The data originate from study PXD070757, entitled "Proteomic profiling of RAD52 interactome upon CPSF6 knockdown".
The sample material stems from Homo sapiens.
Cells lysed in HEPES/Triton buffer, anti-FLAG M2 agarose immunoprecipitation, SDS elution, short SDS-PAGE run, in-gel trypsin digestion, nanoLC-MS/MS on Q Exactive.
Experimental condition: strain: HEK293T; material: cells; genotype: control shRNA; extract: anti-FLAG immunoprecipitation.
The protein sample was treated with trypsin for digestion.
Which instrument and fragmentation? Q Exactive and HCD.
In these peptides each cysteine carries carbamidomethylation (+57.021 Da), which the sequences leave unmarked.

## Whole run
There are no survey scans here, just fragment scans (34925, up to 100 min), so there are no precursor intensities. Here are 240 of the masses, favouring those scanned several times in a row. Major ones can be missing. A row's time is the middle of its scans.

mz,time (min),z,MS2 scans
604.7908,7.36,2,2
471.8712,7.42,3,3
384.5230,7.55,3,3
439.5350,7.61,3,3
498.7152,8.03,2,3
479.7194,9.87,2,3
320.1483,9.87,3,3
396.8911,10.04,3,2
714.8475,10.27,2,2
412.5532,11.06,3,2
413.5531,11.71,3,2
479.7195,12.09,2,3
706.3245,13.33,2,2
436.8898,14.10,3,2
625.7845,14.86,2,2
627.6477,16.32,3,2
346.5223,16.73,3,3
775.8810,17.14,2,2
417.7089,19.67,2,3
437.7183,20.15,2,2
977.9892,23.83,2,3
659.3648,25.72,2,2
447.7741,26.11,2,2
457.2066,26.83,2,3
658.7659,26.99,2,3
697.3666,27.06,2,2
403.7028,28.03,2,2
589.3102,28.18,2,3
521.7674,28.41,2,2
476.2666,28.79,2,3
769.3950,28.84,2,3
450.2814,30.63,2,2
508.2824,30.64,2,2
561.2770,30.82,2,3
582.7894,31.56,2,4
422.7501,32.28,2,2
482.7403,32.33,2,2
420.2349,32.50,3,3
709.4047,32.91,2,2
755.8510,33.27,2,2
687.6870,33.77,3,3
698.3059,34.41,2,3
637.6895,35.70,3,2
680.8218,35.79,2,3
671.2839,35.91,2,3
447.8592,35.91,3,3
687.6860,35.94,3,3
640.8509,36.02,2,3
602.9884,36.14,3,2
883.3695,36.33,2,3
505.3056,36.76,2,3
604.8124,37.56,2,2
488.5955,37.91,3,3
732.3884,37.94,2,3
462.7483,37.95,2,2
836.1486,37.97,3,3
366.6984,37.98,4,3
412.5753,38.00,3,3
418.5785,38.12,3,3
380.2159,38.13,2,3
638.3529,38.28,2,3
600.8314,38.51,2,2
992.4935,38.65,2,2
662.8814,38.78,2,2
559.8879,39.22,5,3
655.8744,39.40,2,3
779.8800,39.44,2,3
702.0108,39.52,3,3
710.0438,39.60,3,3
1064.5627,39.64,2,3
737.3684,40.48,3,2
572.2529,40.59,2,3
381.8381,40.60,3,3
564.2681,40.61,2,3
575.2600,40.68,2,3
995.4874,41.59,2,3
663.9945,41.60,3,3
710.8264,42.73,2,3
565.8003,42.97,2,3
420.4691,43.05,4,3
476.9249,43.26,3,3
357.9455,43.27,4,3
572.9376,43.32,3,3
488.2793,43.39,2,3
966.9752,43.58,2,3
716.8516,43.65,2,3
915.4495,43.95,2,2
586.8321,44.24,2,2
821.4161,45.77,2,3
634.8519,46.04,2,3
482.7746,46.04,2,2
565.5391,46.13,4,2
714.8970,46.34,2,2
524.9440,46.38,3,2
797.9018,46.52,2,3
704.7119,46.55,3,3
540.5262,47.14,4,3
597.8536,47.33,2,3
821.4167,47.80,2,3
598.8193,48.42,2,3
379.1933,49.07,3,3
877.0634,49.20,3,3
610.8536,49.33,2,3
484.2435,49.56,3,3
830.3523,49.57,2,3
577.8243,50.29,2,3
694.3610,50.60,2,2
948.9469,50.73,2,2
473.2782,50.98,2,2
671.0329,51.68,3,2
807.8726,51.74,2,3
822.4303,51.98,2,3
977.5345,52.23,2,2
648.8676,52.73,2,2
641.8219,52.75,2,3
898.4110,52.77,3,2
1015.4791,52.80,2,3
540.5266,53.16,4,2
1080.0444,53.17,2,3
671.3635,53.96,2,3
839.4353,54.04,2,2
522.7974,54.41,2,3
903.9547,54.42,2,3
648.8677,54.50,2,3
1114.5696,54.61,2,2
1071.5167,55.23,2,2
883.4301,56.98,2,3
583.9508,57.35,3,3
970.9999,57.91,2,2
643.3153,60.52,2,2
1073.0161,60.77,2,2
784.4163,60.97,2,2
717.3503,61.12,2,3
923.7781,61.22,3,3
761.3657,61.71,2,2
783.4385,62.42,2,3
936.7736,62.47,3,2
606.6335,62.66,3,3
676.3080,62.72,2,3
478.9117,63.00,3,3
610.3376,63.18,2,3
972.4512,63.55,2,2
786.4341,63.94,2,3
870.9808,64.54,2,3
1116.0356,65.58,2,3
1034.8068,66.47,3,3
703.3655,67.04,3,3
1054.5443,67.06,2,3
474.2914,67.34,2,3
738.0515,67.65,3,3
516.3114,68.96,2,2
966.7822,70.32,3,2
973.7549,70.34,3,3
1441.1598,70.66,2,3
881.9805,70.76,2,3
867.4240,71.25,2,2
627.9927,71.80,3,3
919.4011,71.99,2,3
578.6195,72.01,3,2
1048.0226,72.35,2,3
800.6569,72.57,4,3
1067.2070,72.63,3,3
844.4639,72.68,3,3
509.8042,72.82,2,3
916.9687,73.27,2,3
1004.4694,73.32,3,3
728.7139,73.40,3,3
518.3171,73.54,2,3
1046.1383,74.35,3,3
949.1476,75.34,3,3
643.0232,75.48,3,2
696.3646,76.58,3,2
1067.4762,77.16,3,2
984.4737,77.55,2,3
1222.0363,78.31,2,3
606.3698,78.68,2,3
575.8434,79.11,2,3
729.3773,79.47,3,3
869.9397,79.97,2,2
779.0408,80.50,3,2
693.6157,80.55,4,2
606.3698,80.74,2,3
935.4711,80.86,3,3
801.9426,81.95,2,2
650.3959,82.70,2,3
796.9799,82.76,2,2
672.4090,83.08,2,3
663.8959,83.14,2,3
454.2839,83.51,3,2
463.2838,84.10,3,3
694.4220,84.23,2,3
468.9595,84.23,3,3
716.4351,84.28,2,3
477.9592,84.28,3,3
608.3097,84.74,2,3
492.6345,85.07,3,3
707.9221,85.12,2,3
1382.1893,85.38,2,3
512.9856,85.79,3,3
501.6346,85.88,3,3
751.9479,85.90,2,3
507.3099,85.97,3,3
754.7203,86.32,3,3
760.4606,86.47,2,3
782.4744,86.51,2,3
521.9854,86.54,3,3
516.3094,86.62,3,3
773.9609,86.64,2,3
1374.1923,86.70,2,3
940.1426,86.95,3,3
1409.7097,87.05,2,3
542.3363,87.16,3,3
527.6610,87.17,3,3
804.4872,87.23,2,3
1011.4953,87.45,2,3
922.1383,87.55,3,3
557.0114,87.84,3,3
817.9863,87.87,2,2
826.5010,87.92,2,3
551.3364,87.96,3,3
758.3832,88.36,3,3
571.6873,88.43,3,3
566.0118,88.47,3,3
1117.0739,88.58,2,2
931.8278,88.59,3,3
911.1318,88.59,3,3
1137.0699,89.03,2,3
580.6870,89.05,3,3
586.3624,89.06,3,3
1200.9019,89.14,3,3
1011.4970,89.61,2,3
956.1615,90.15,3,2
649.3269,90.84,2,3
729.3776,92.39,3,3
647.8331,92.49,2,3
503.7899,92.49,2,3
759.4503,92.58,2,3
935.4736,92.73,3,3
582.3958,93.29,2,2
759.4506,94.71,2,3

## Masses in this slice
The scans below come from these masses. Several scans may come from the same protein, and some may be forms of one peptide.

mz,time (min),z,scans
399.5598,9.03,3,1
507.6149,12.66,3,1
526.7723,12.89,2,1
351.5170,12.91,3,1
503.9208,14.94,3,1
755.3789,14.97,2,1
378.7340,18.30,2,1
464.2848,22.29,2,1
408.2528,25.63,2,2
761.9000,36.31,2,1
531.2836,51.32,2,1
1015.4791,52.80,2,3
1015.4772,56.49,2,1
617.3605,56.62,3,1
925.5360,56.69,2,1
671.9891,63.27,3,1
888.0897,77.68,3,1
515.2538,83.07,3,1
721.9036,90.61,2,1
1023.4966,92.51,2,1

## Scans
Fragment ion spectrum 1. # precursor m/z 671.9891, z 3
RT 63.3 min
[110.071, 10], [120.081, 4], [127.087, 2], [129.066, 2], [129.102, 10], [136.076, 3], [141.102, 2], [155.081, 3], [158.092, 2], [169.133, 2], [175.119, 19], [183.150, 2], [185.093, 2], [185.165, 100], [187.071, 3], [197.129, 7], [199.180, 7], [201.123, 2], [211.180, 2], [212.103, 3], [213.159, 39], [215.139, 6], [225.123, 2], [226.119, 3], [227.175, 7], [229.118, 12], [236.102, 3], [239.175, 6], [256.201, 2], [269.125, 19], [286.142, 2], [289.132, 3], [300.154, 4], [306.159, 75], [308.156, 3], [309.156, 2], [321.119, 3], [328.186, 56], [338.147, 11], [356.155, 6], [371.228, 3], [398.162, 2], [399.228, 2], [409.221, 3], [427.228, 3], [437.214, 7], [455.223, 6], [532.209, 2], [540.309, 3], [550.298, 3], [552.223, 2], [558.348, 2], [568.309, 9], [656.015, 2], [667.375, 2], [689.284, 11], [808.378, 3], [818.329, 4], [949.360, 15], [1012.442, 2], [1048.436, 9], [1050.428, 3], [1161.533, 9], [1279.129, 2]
Assignments: 175.119 is y1 +R, 306.159 is y2 +M, 552.223 is y4 +MD, 689.284 is y5 +H, 818.329 is y6 +E, 949.360 is y7 +M, 1048.436 is y8 +V, 1161.533 is y9 +L, 808.378 is y15(2+), 213.159 is b2 +VL, 328.186 is b3 +D, 399.228 is b4 +A, 158.092 is y1-NH3, 289.132 is y2-NH3, 185.165 is a2, 371.228 is a4, 127.087 is internal PG-CO, 155.081 is internal PG, 187.071 is internal DA, 201.123 is internal LD-CO, 212.103 is internal PGG, 226.119 is internal APG, 229.118 is internal LD, 269.125 is internal PGGG, 300.154 is internal LDA, 356.155 is internal PGGGS, 455.223 is internal PGGGSV, 110.071 is immonium H
Proposed peptides: {"VLDAPGGGSVLVMEHMDMR": "99%"}

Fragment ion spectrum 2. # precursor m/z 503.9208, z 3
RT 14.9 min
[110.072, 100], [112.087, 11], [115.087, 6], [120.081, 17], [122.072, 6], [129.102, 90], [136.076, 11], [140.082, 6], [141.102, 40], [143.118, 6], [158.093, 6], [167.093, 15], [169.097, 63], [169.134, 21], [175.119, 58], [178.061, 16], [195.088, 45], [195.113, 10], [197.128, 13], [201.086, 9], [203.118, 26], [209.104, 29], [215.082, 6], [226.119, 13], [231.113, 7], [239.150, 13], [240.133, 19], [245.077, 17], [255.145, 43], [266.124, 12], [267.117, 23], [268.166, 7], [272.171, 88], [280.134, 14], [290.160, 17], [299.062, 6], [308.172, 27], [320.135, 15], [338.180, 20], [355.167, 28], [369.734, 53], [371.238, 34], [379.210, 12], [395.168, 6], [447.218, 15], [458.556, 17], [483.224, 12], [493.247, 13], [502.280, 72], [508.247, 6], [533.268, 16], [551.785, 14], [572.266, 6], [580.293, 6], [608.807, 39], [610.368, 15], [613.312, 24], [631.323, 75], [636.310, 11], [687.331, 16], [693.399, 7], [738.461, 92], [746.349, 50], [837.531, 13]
Assignments: 175.119 is y1 +R, 272.171 is y2 +P, 371.238 is y3 +V, 502.280 is y4 +M, 631.323 is y5 +E, 746.349 is y6 +D, 447.218 is y11(3+), 308.172 is b3 +LGH, 379.210 is b4 +A, 508.247 is b5 +E, 636.310 is b6 +Q, 158.093 is y1-NH3, 255.145 is y2-NH3, 613.312 is y5-H2O, 493.247 is y8-NH3(2+), 290.160 is b3-H2O, 143.118 is a2, 167.093 is internal GH-CO, 169.134 is internal VP-CO, 195.088 is internal GH, 197.128 is internal VP, 201.086 is internal AE, 209.104 is internal HA, 245.077 is internal DE, 266.124 is internal GHA, 395.168 is internal GHAE, 110.072 is immonium H, 112.087 is immonium R-NH3
Proposed peptides: {"LGHAEQKDEMVPR": "99%"}

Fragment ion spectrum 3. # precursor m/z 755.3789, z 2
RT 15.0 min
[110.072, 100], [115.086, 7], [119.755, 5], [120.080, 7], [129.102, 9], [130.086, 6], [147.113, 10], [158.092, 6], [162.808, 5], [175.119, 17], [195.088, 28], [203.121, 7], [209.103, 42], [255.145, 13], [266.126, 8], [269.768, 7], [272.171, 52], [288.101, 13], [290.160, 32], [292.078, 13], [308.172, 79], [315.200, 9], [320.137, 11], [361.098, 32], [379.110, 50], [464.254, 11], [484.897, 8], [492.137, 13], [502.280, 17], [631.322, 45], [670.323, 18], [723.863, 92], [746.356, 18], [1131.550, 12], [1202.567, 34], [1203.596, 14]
Same neutral mass as scan 2, in a different charge state and at about the same time. Shared peaks include scan 2's b3, y1, y2, y4, y5 and y6.
Assignments: 175.119 is y1 +R, 272.171 is y2 +P, 502.280 is y4 +MV, 631.322 is y5 +E, 746.356 is y6 +D, 1131.550 is y9 +EQK, 1202.567 is y10 +A, 670.323 is y11(2+) +H, 308.172 is b3 +LGH, 158.092 is y1-NH3, 255.145 is y2-NH3, 290.160 is b3-H2O, 195.088 is internal GH, 209.103 is internal HA, 266.126 is internal GHA, 110.072 is immonium H
Proposed peptides: {"LGHAEQKDEMVPR": "99%"}

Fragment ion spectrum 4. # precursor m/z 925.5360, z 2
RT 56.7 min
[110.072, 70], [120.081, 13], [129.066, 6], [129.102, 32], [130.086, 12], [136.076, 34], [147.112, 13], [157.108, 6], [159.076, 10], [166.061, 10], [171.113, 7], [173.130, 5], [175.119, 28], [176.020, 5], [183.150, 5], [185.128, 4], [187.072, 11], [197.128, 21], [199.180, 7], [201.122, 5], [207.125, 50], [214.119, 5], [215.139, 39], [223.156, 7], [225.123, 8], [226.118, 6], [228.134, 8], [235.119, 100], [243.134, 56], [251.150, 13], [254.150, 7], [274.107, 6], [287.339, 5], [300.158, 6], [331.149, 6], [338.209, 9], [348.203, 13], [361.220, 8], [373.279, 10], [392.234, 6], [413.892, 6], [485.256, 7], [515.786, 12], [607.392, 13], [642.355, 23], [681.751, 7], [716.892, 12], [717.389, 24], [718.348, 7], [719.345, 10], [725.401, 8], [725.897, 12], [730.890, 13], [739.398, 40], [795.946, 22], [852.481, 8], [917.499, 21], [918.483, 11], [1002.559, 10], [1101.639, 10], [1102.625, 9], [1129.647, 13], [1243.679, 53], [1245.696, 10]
Assignments: 147.112 is y1 +K, 373.279 is y3 +LL, 607.392 is y5 +PH, 642.355 is b6, 515.786 is b9(2+) +FQI, 1243.679 is b11 +VN, 739.398 is b13(2+) +PH, 795.946 is b14(2+) +L, 852.481 is b15(2+) +L, 129.102 is y1-H2O, 130.086 is y1-NH3, 730.890 is b13-NH3(2+), 348.203 is internal PHL, 110.072 is immonium H, 120.081 is immonium F
Proposed peptides: {"RVLSGEFQIVNPHLLK": "99%"}

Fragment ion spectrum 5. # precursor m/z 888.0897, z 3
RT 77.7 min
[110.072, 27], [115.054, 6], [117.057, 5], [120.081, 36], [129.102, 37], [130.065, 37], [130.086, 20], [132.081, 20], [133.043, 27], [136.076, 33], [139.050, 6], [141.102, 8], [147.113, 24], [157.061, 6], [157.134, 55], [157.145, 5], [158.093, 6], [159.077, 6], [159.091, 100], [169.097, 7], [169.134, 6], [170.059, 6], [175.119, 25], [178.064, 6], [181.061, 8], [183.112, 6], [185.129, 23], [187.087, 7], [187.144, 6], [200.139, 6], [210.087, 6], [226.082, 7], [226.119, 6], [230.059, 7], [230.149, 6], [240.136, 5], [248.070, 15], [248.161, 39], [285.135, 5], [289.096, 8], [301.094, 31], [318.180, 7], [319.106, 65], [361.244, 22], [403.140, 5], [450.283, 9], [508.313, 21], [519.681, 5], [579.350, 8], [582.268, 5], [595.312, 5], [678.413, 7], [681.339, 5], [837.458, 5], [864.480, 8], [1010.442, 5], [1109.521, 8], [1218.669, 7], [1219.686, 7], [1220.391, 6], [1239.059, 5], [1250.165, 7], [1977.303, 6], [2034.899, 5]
Assignments: 147.113 is y1 +K, 248.161 is y2 +T, 361.244 is y3 +L, 508.313 is y4 +F, 579.350 is y5 +A, 678.413 is y6 +V, 864.480 is y8 +GE, 185.129 is b2 +AL, 1109.521 is b10, 129.102 is y1-H2O, 130.086 is y1-NH3, 230.149 is y2-H2O, 595.312 is y11-H2O(2+), 157.134 is a2, 141.102 is internal PA-CO, 159.077 is internal TG, 169.097 is internal PA, 285.135 is internal HF, 289.096 is internal CQ, 318.180 is internal VAF, 403.140 is internal CQN, 582.268 is internal PAHFE, 681.339 is internal PAHFEV, 110.072 is immonium H, 120.081 is immonium F, 133.043 is immonium C(cam), 159.091 is immonium W
Proposed peptides: {"ALEDPAHFEVWCQNTGEVAFLTK": "90%"}

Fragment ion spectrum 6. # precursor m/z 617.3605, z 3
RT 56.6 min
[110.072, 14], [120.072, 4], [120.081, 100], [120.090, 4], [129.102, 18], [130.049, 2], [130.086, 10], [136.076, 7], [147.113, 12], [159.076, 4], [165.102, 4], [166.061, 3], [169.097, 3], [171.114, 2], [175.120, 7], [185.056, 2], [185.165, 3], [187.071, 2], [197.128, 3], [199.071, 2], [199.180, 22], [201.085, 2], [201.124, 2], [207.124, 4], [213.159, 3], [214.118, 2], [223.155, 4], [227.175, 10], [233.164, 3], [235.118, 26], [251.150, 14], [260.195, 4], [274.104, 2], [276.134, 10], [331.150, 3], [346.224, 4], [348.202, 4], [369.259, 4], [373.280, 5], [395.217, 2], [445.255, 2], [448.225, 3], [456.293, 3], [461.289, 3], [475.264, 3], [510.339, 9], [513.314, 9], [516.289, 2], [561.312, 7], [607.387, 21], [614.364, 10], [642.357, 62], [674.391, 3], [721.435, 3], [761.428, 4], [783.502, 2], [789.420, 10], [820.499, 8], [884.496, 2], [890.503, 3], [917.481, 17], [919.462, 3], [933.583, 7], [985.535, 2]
The same neutral mass as scan 4, in a different charge state and at about the same time. Shared peaks include scan 4's b6, y1, y3 and y5.
Assignments: 147.113 is y1 +K, 260.195 is y2 +L, 373.280 is y3 +L, 510.339 is y4 +H, 607.387 is y5 +P, 721.435 is y6 +N, 820.499 is y7 +V, 933.583 is y8 +I, 369.259 is b3 +RVL, 456.293 is b4 +S, 513.314 is b5 +G, 642.357 is b6 +E, 789.420 is b7 +F, 395.217 is b7(2+), 917.481 is b8 +Q, 129.102 is y1-H2O, 130.086 is y1-NH3, 120.081 is b2-NH3(2+), 614.364 is a6, 761.428 is a7, 159.076 is internal GE-CO, 185.165 is internal VL-CO, 187.071 is internal GE, 199.180 is internal LL-CO, 201.124 is internal LS, 207.124 is internal PH-CO, 213.159 is internal VL, 214.118 is internal VN, 223.155 is internal HL-CO, 227.175 is internal LL, 235.118 is internal PH, 251.150 is internal HL, 274.104 is internal SGE, 276.134 is internal FQ, 348.202 is internal PHL, 461.289 is internal PHLL, 110.072 is immonium H
Proposed peptides: {"RVLSGEFQIVNPHLLK": "99%"}

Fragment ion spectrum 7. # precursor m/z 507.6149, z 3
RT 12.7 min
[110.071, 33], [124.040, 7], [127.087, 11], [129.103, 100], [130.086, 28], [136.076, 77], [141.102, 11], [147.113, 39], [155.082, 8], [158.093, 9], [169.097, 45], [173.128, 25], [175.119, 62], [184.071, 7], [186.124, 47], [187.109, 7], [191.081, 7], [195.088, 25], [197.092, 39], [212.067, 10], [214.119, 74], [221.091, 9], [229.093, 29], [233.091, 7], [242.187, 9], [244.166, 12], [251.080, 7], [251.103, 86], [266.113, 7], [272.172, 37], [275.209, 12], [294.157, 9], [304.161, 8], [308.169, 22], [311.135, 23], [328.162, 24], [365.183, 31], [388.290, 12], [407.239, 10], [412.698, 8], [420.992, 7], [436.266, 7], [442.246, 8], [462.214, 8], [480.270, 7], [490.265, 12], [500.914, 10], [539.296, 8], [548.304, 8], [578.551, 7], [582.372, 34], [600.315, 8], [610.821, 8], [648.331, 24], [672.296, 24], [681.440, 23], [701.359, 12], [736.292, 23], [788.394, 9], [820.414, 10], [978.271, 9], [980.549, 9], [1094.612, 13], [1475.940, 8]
Assignments: 147.113 is y1 +K, 275.209 is y2 +K, 388.290 is y3 +L, 582.372 is y5 +GH, 681.440 is y6 +V, 980.549 is y9 +GNQ, 1094.612 is y10 +N, 214.119 is b2 +VN, 328.162 is b3 +N, 129.103 is y1-H2O, 130.086 is y1-NH3, 539.296 is y10-NH3(2+), 197.092 is b2-NH3, 311.135 is b3-NH3, 186.124 is a2, 294.157 is internal VGH, 308.169 is internal GHL, 407.239 is internal VGHL, 436.266 is internal GHLK, 110.071 is immonium H
Proposed peptides: {"VNNVNGNQVGHLKK": "99%"}

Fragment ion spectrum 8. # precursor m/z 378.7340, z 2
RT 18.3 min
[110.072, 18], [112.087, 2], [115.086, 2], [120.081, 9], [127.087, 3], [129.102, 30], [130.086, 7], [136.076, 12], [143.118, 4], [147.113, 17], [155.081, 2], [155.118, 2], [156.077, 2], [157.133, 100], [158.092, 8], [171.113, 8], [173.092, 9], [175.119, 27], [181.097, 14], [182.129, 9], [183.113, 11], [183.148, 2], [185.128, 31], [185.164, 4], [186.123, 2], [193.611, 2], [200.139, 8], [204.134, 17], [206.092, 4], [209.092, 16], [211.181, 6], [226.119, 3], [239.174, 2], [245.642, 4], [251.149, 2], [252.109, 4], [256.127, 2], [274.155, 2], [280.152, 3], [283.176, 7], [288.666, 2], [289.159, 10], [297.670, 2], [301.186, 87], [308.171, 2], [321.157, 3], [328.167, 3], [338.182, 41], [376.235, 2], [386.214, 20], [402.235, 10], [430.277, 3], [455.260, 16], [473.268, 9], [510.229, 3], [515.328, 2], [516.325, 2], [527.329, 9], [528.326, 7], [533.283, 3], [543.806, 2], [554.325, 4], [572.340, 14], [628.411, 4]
Assignments: 147.113 is y1 +K, 204.134 is y2 +G, 301.186 is y3 +P, 402.235 is y4 +T, 473.268 is y5 +A, 572.340 is y6 +V, 185.128 is b2 +AL, 129.102 is y1-H2O, 130.086 is y1-NH3, 186.123 is y2-H2O, 283.176 is y3-H2O, 455.260 is y5-H2O, 554.325 is y6-H2O, 157.133 is a2, 127.087 is internal PG-CO, 143.118 is internal VA-CO, 155.081 is internal PG, 171.113 is internal VA, 173.092 is internal AT, 256.127 is internal TPG
Proposed peptides: {"ALVATPGK": "99%"}

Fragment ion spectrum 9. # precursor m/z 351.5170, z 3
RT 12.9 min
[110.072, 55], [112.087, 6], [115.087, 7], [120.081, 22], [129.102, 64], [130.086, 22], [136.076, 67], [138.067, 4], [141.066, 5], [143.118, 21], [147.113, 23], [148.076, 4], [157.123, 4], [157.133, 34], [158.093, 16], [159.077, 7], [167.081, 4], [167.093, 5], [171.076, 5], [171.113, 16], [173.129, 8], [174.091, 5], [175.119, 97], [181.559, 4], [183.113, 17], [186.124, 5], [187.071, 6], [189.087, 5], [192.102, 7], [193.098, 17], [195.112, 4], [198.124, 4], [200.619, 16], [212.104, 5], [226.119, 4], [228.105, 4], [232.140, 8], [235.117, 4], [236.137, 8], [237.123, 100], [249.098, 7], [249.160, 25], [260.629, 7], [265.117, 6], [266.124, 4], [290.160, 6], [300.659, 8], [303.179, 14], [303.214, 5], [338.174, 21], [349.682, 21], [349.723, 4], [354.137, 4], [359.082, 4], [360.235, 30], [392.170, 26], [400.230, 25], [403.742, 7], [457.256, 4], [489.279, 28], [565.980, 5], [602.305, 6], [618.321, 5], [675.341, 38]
Assignments: 175.119 is y1 +R, 303.214 is y2 +K, 360.235 is y3 +G, 489.279 is y4 +E, 618.321 is y5 +E, 675.341 is y6 +G, 338.174 is y6(2+), 265.117 is b2 +TY, 158.093 is y1-NH3, 236.137 is y4-H2O(2+), 300.659 is y5-H2O(2+), 237.123 is a2, 143.118 is internal LG-CO, 159.077 is internal GE-CO, 171.113 is internal LG, 186.124 is internal GK, 187.071 is internal GE, 112.087 is immonium R-NH3, 136.076 is immonium Y
Proposed peptides: {"TYLGEEGKR": "99%"}

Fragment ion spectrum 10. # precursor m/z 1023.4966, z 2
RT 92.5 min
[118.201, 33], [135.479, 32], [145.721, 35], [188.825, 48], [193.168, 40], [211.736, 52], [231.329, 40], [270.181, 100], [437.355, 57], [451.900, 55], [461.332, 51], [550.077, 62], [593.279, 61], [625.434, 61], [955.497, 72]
Assignments: 593.279 is y6
Proposed peptides: {"[+42.0106]-ADSSGRGAGKPATGPTNSSSAK": "60%"}

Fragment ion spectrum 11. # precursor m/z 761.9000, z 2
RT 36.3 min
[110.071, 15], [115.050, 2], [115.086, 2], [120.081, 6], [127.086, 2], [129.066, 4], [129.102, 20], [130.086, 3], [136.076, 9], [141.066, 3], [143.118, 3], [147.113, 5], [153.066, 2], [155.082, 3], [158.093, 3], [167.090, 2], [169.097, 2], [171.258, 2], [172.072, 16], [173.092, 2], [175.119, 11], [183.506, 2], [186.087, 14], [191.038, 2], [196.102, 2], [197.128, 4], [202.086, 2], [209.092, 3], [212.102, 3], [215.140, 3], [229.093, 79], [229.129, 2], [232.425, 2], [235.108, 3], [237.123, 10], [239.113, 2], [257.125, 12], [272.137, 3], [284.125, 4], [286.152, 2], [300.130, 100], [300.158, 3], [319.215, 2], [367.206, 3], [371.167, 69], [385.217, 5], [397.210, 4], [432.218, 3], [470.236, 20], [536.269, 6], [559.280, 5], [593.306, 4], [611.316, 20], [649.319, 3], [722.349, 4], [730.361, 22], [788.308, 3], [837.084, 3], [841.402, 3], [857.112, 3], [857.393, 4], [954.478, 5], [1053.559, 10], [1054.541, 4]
Assignments: 147.113 is y1 +K, 385.217 is y3 +HT, 611.316 is y5 +PE, 841.402 is y7 +TE, 954.478 is y8 +I, 1053.559 is y9 +V, 115.050 is b1 +[+43.0058]-A, 172.072 is b2 +G, 229.093 is b3 +G, 300.130 is b4 +A, 371.167 is b5 +A, 470.236 is b6 +V, 129.102 is y1-H2O, 130.086 is y1-NH3, 367.206 is y3-H2O, 593.306 is y5-H2O, 722.349 is y6-H2O, 272.137 is a4, 129.066 is internal GA, 186.087 is internal GGA, 197.128 is internal IT-H2O, 215.140 is internal IT, 239.113 is internal HT, 257.125 is internal GGAA, 110.071 is immonium H
Proposed peptides: {"[+43.0058]-AGGAAVVITEPEHTK": "90%"}

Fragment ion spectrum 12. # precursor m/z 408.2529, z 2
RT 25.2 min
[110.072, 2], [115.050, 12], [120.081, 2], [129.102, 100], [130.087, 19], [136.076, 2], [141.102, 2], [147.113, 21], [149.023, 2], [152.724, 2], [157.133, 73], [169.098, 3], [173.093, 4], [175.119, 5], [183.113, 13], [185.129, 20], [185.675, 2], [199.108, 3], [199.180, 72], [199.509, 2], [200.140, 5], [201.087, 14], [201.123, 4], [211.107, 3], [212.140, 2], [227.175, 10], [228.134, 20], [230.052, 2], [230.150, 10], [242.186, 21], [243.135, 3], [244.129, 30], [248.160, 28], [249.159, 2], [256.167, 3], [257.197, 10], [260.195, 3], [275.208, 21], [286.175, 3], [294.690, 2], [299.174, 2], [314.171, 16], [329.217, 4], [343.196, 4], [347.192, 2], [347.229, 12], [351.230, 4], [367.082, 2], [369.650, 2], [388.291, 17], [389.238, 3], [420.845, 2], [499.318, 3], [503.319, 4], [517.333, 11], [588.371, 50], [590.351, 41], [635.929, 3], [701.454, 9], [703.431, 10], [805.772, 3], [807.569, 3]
Assignments: 147.113 is y1 +K, 275.208 is y2 +K, 388.291 is y3 +I, 517.333 is y4 +E, 588.371 is y5 +A, 294.690 is y5(2+), 701.454 is y6 +I, 351.230 is y6(2+), 115.050 is b1 +[+43.0058]-A, 228.134 is b2 +I, 299.174 is b3 +A, 129.102 is y1-H2O, 130.087 is y1-NH3, 257.197 is y2-H2O, 499.318 is y4-H2O, 286.175 is y5-NH3(2+), 200.140 is a2, 314.171 is internal IAE
Proposed peptides: {"[+43.0058]-AIAEIKK": "85%"}

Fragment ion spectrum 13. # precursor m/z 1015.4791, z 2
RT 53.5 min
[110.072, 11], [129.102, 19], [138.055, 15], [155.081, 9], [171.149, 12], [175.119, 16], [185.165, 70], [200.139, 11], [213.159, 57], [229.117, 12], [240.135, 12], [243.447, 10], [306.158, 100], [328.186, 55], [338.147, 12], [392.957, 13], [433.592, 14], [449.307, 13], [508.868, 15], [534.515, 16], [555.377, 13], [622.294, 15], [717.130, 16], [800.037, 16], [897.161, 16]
Assignments: 175.119 is y1 +R, 306.158 is y2 +M, 213.159 is b2 +VL, 328.186 is b3 +D, 185.165 is a2, 155.081 is internal PG, 229.117 is internal LD, 110.072 is immonium H
Proposed peptides: {"VLDAPGGGSVLVM[+15.9949]EHMDMR": "45%", "VLDAPGGGSVLVMEHM[+15.9949]DMR": "15%"}
The fragments leave the site open.

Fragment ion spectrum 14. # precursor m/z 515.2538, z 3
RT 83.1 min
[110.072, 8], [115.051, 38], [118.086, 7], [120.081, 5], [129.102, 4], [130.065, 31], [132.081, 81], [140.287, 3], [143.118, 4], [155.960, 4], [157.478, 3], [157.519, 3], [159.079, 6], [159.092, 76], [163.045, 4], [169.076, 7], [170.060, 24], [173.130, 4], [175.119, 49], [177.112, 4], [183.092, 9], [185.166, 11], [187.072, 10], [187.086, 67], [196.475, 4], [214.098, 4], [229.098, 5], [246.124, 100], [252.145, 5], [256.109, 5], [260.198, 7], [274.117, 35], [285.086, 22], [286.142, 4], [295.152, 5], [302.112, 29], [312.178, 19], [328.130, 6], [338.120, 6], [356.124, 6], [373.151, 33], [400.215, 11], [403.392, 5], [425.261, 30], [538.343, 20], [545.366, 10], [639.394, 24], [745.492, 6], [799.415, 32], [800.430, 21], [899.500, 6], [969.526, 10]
Assignments: 175.119 is y1 +R, 312.178 is y2 +H, 425.261 is y3 +I, 538.343 is y4 +L, 639.394 is y5 +T, 799.415 is y6 +C, 400.215 is y6(2+), 969.526 is y8 +AV, 274.117 is b2 +SW, 295.152 is y2-NH3, 256.109 is b2-H2O, 246.124 is a2, 187.072 is internal DA, 302.112 is internal WD, 373.151 is internal WDA, 110.072 is immonium H, 159.092 is immonium W
Proposed peptides: {"SWWDAVCTLIHR": "98%"}

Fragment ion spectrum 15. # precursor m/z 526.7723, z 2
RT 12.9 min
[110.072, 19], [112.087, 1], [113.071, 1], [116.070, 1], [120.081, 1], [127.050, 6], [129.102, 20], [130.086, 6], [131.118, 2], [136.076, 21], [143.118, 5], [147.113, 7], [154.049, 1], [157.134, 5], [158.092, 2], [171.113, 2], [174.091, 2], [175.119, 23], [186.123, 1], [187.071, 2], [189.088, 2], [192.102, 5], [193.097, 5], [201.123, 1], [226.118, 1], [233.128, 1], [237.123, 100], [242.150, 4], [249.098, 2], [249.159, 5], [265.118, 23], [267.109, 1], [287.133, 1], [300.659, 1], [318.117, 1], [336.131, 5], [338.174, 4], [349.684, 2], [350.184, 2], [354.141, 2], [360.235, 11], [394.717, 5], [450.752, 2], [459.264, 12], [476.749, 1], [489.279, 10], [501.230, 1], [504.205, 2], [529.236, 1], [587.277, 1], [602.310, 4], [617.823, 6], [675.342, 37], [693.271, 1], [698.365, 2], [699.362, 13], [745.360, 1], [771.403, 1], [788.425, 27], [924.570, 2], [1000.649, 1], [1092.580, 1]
The same neutral mass as scan 9, in a different charge state and at about the same time. Recurring here: that scan's b2, y1, y3, y4, y6 and y6(2+).
Assignments: 175.119 is y1 +R, 360.235 is y3 +GK, 489.279 is y4 +E, 675.342 is y6 +GE, 338.174 is y6(2+), 788.425 is y7 +L, 394.717 is y7(2+), 265.118 is b2 +TY, 158.092 is y1-NH3, 300.659 is y5-H2O(2+), 771.403 is y7-NH3, 237.123 is a2, 143.118 is internal LG-CO, 171.113 is internal LG, 186.123 is internal GK, 187.071 is internal GE, 112.087 is immonium R-NH3, 136.076 is immonium Y
Proposed peptides: {"TYLGEEGKR": "98%"}

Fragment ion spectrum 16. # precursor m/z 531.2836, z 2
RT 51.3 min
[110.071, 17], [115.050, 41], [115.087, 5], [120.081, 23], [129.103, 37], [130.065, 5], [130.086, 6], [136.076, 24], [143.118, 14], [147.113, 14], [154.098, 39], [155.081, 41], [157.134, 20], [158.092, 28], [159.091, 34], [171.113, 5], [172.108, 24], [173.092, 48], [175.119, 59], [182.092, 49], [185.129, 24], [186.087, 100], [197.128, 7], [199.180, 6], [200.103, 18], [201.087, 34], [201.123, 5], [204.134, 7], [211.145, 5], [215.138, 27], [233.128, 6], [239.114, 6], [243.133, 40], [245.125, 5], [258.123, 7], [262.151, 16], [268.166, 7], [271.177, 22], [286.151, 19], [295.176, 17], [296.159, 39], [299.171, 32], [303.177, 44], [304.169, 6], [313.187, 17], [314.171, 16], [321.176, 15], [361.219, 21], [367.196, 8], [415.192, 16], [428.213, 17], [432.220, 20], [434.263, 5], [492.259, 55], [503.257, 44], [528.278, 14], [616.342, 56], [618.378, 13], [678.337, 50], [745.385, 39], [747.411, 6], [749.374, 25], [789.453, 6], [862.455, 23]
Assignments: 175.119 is y1 +R, 262.151 is y2 +S, 361.219 is y3 +V, 492.259 is y4 +M, 678.337 is y5 +W, 749.374 is y6 +A, 862.455 is y7 +L, 200.103 is b2 +QA, 313.187 is b3 +L, 158.092 is y1-NH3, 245.125 is y2-NH3, 182.092 is b2-H2O, 295.176 is b3-H2O, 296.159 is b3-NH3, 367.196 is b4-NH3, 172.108 is a2, 159.091 is immonium W
Proposed peptides: {"QALAWMVSR": "99%"}

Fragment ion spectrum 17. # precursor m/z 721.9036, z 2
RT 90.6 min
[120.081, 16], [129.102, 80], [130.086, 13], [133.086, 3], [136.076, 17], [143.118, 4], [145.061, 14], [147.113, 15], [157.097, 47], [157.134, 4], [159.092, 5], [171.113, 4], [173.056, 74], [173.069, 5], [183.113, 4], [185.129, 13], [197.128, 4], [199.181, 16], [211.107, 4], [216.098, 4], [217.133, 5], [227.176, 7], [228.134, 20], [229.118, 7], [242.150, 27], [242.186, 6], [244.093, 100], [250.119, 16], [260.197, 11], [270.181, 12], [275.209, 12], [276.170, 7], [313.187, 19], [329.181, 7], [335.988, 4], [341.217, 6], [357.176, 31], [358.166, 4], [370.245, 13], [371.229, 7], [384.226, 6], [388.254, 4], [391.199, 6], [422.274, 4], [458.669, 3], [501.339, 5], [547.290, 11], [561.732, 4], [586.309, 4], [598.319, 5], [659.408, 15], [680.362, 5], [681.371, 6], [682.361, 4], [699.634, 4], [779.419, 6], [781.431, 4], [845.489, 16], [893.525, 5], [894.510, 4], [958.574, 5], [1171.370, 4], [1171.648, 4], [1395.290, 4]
Assignments: 147.113 is y1 +K, 260.197 is y2 +L, 388.254 is y3 +Q, 501.339 is y4 +L, 659.408 is y6 +SA, 845.489 is y7 +W, 958.574 is y8 +L, 173.056 is b1 +[+43.0058]-E, 244.093 is b2 +A, 357.176 is b3 +L, 598.319 is b5 +QL, 129.102 is y1-H2O, 130.086 is y1-NH3, 242.186 is y2-H2O, 370.245 is y3-H2O, 371.229 is y3-NH3, 145.061 is a1, 216.098 is a2, 329.181 is a3, 157.134 is internal AL-CO, 185.129 is internal AL, 242.150 is internal LQ, 313.187 is internal ALQ, 159.092 is immonium W
Proposed peptides: {"[+43.0058]-EALQLWSALQLK": "90%"}

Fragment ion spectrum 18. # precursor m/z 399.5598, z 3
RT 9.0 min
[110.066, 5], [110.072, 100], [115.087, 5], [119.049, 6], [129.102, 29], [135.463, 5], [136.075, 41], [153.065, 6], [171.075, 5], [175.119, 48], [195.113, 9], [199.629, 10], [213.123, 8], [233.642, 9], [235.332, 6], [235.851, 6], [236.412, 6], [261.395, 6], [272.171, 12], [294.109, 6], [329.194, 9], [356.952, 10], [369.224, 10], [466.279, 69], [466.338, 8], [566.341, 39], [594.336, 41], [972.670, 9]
Assignments: 175.119 is y1 +R, 272.171 is y2 +P, 369.224 is y3 +P, 466.279 is y4 +P, 233.642 is y4(2+), 329.194 is b3 +RAT, 594.336 is b6 +PPA, 566.341 is a6, 195.113 is internal PP, 110.072 is immonium H
Proposed peptides: {"RATPPAHPPPR": "99%"}

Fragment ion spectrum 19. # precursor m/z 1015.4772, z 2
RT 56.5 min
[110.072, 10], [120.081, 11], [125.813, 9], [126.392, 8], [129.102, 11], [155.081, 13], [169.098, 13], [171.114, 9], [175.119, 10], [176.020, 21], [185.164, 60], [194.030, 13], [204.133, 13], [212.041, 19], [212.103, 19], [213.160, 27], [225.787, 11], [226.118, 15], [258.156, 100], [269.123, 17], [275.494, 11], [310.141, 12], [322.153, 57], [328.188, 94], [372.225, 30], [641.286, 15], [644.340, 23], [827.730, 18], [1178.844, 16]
Relative to scan 1, this peptide measures about 15.99 Da heavier. Shared peaks include scan 1's b2, b3 and y1. Moved by the same mass: scan 1's y2 to 322.153.
Assignments: 175.119 is y1 +R, 322.153 is y2 +M[+15.9949], 213.160 is b2 +VL, 328.188 is b3 +D, 258.156 is y2-CH4SO, 641.286 is y5-CH4SO, 185.164 is a2, 212.103 is internal PGG, 226.118 is internal APG, 269.123 is internal PGGG, 110.072 is immonium H
Proposed peptides: {"VLDAPGGGSVLVMEHMDM[+15.9949]R": "55%"}

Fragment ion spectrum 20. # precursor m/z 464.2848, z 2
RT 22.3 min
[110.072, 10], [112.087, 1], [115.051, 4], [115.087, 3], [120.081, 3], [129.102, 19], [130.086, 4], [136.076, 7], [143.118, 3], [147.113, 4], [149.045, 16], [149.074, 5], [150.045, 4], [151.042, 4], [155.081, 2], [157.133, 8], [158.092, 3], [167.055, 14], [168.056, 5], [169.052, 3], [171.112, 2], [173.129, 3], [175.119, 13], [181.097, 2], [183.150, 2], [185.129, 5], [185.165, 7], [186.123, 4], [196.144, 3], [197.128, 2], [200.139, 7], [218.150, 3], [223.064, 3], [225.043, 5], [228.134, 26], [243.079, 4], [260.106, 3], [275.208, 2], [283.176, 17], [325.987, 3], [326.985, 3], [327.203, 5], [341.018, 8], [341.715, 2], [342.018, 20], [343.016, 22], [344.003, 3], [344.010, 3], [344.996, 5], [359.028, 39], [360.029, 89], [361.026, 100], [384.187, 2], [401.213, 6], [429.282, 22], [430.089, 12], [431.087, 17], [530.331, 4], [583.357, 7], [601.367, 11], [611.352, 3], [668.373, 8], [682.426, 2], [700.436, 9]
Assignments: 147.113 is y1 +K, 275.208 is y2 +K, 429.282 is y4 +PG, 530.331 is y5 +T, 601.367 is y6 +A, 700.436 is y7 +V, 115.051 is b1 +[+43.0058]-A, 228.134 is b2 +L, 327.203 is b3 +V, 129.102 is y1-H2O, 130.086 is y1-NH3, 583.357 is y6-H2O, 682.426 is y7-H2O, 341.715 is y7-H2O(2+), 200.139 is a2
Proposed peptides: {"[+43.0058]-ALVATPGKK": "85%"}

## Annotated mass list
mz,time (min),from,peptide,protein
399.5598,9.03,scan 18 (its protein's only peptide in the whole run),RATPPAHPPPR,ATAT1 (rests on one peptide)
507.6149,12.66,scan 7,VNNVNGNQVGHLKK,HLTF
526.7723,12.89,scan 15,TYLGEEGKR,NTMT1
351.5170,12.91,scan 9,TYLGEEGKR,NTMT1
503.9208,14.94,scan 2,LGHAEQKDEMVPR,RCC2
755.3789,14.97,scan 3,LGHAEQKDEMVPR,RCC2
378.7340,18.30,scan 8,ALVATPGK,NCL
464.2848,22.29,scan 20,[+43.0058]-ALVATPGKK,NCL
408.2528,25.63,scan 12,[+43.0058]-AIAEIKK,SDHB (or a close relative)
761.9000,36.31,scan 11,[+43.0058]-AGGAAVVITEPEHTK,RCC2
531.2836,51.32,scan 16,QALAWMVSR,HLTF
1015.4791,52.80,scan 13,VLDAPGGGSVLVM[+15.9949]EHMDMR (only a guess),"FN3KRP, if the peptide is right"
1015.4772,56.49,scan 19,VLDAPGGGSVLVMEHMDM[+15.9949]R (uncertain),"FN3KRP, if the peptide is right"
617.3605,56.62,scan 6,RVLSGEFQIVNPHLLK,RRM1
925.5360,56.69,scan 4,RVLSGEFQIVNPHLLK,RRM1
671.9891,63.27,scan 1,VLDAPGGGSVLVMEHMDMR,FN3KRP
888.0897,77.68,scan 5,ALEDPAHFEVWCQNTGEVAFLTK,PARS2
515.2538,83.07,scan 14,SWWDAVCTLIHR,RANBP2 (or a close relative)
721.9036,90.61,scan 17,[+43.0058]-EALQLWSALQLK,FN3KRP
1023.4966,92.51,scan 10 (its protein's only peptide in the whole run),[+42.0106]-ADSSGRGAGKPATGPTNSSSAK (uncertain),"HAUS8, if the peptide is right (rests on one peptide)"

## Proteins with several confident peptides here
- Scans 1 and 17: 2 peptides of Ketosamine-3-kinase (FN3KRP, Q9HA64). These scans cover residues 76-94 and 188-199 of its 309 residues. Scans 13 and 19 may belong here too.
- Scans 2, 3 and 11: 2 peptides of Protein RCC2 (RCC2, Q9P258). These scans cover residues 78-92 and 362-374 of its 522 residues.
- Scans 7 and 16: 2 peptides of Helicase-like transcription factor (HLTF, Q14527). These scans cover residues 100-113 and 246-254 of its 1009 residues.
- Scans 8 and 20: 2 peptides of Nucleolin (NCL, P19338). These scans cover residues 117-125 of its 710 residues.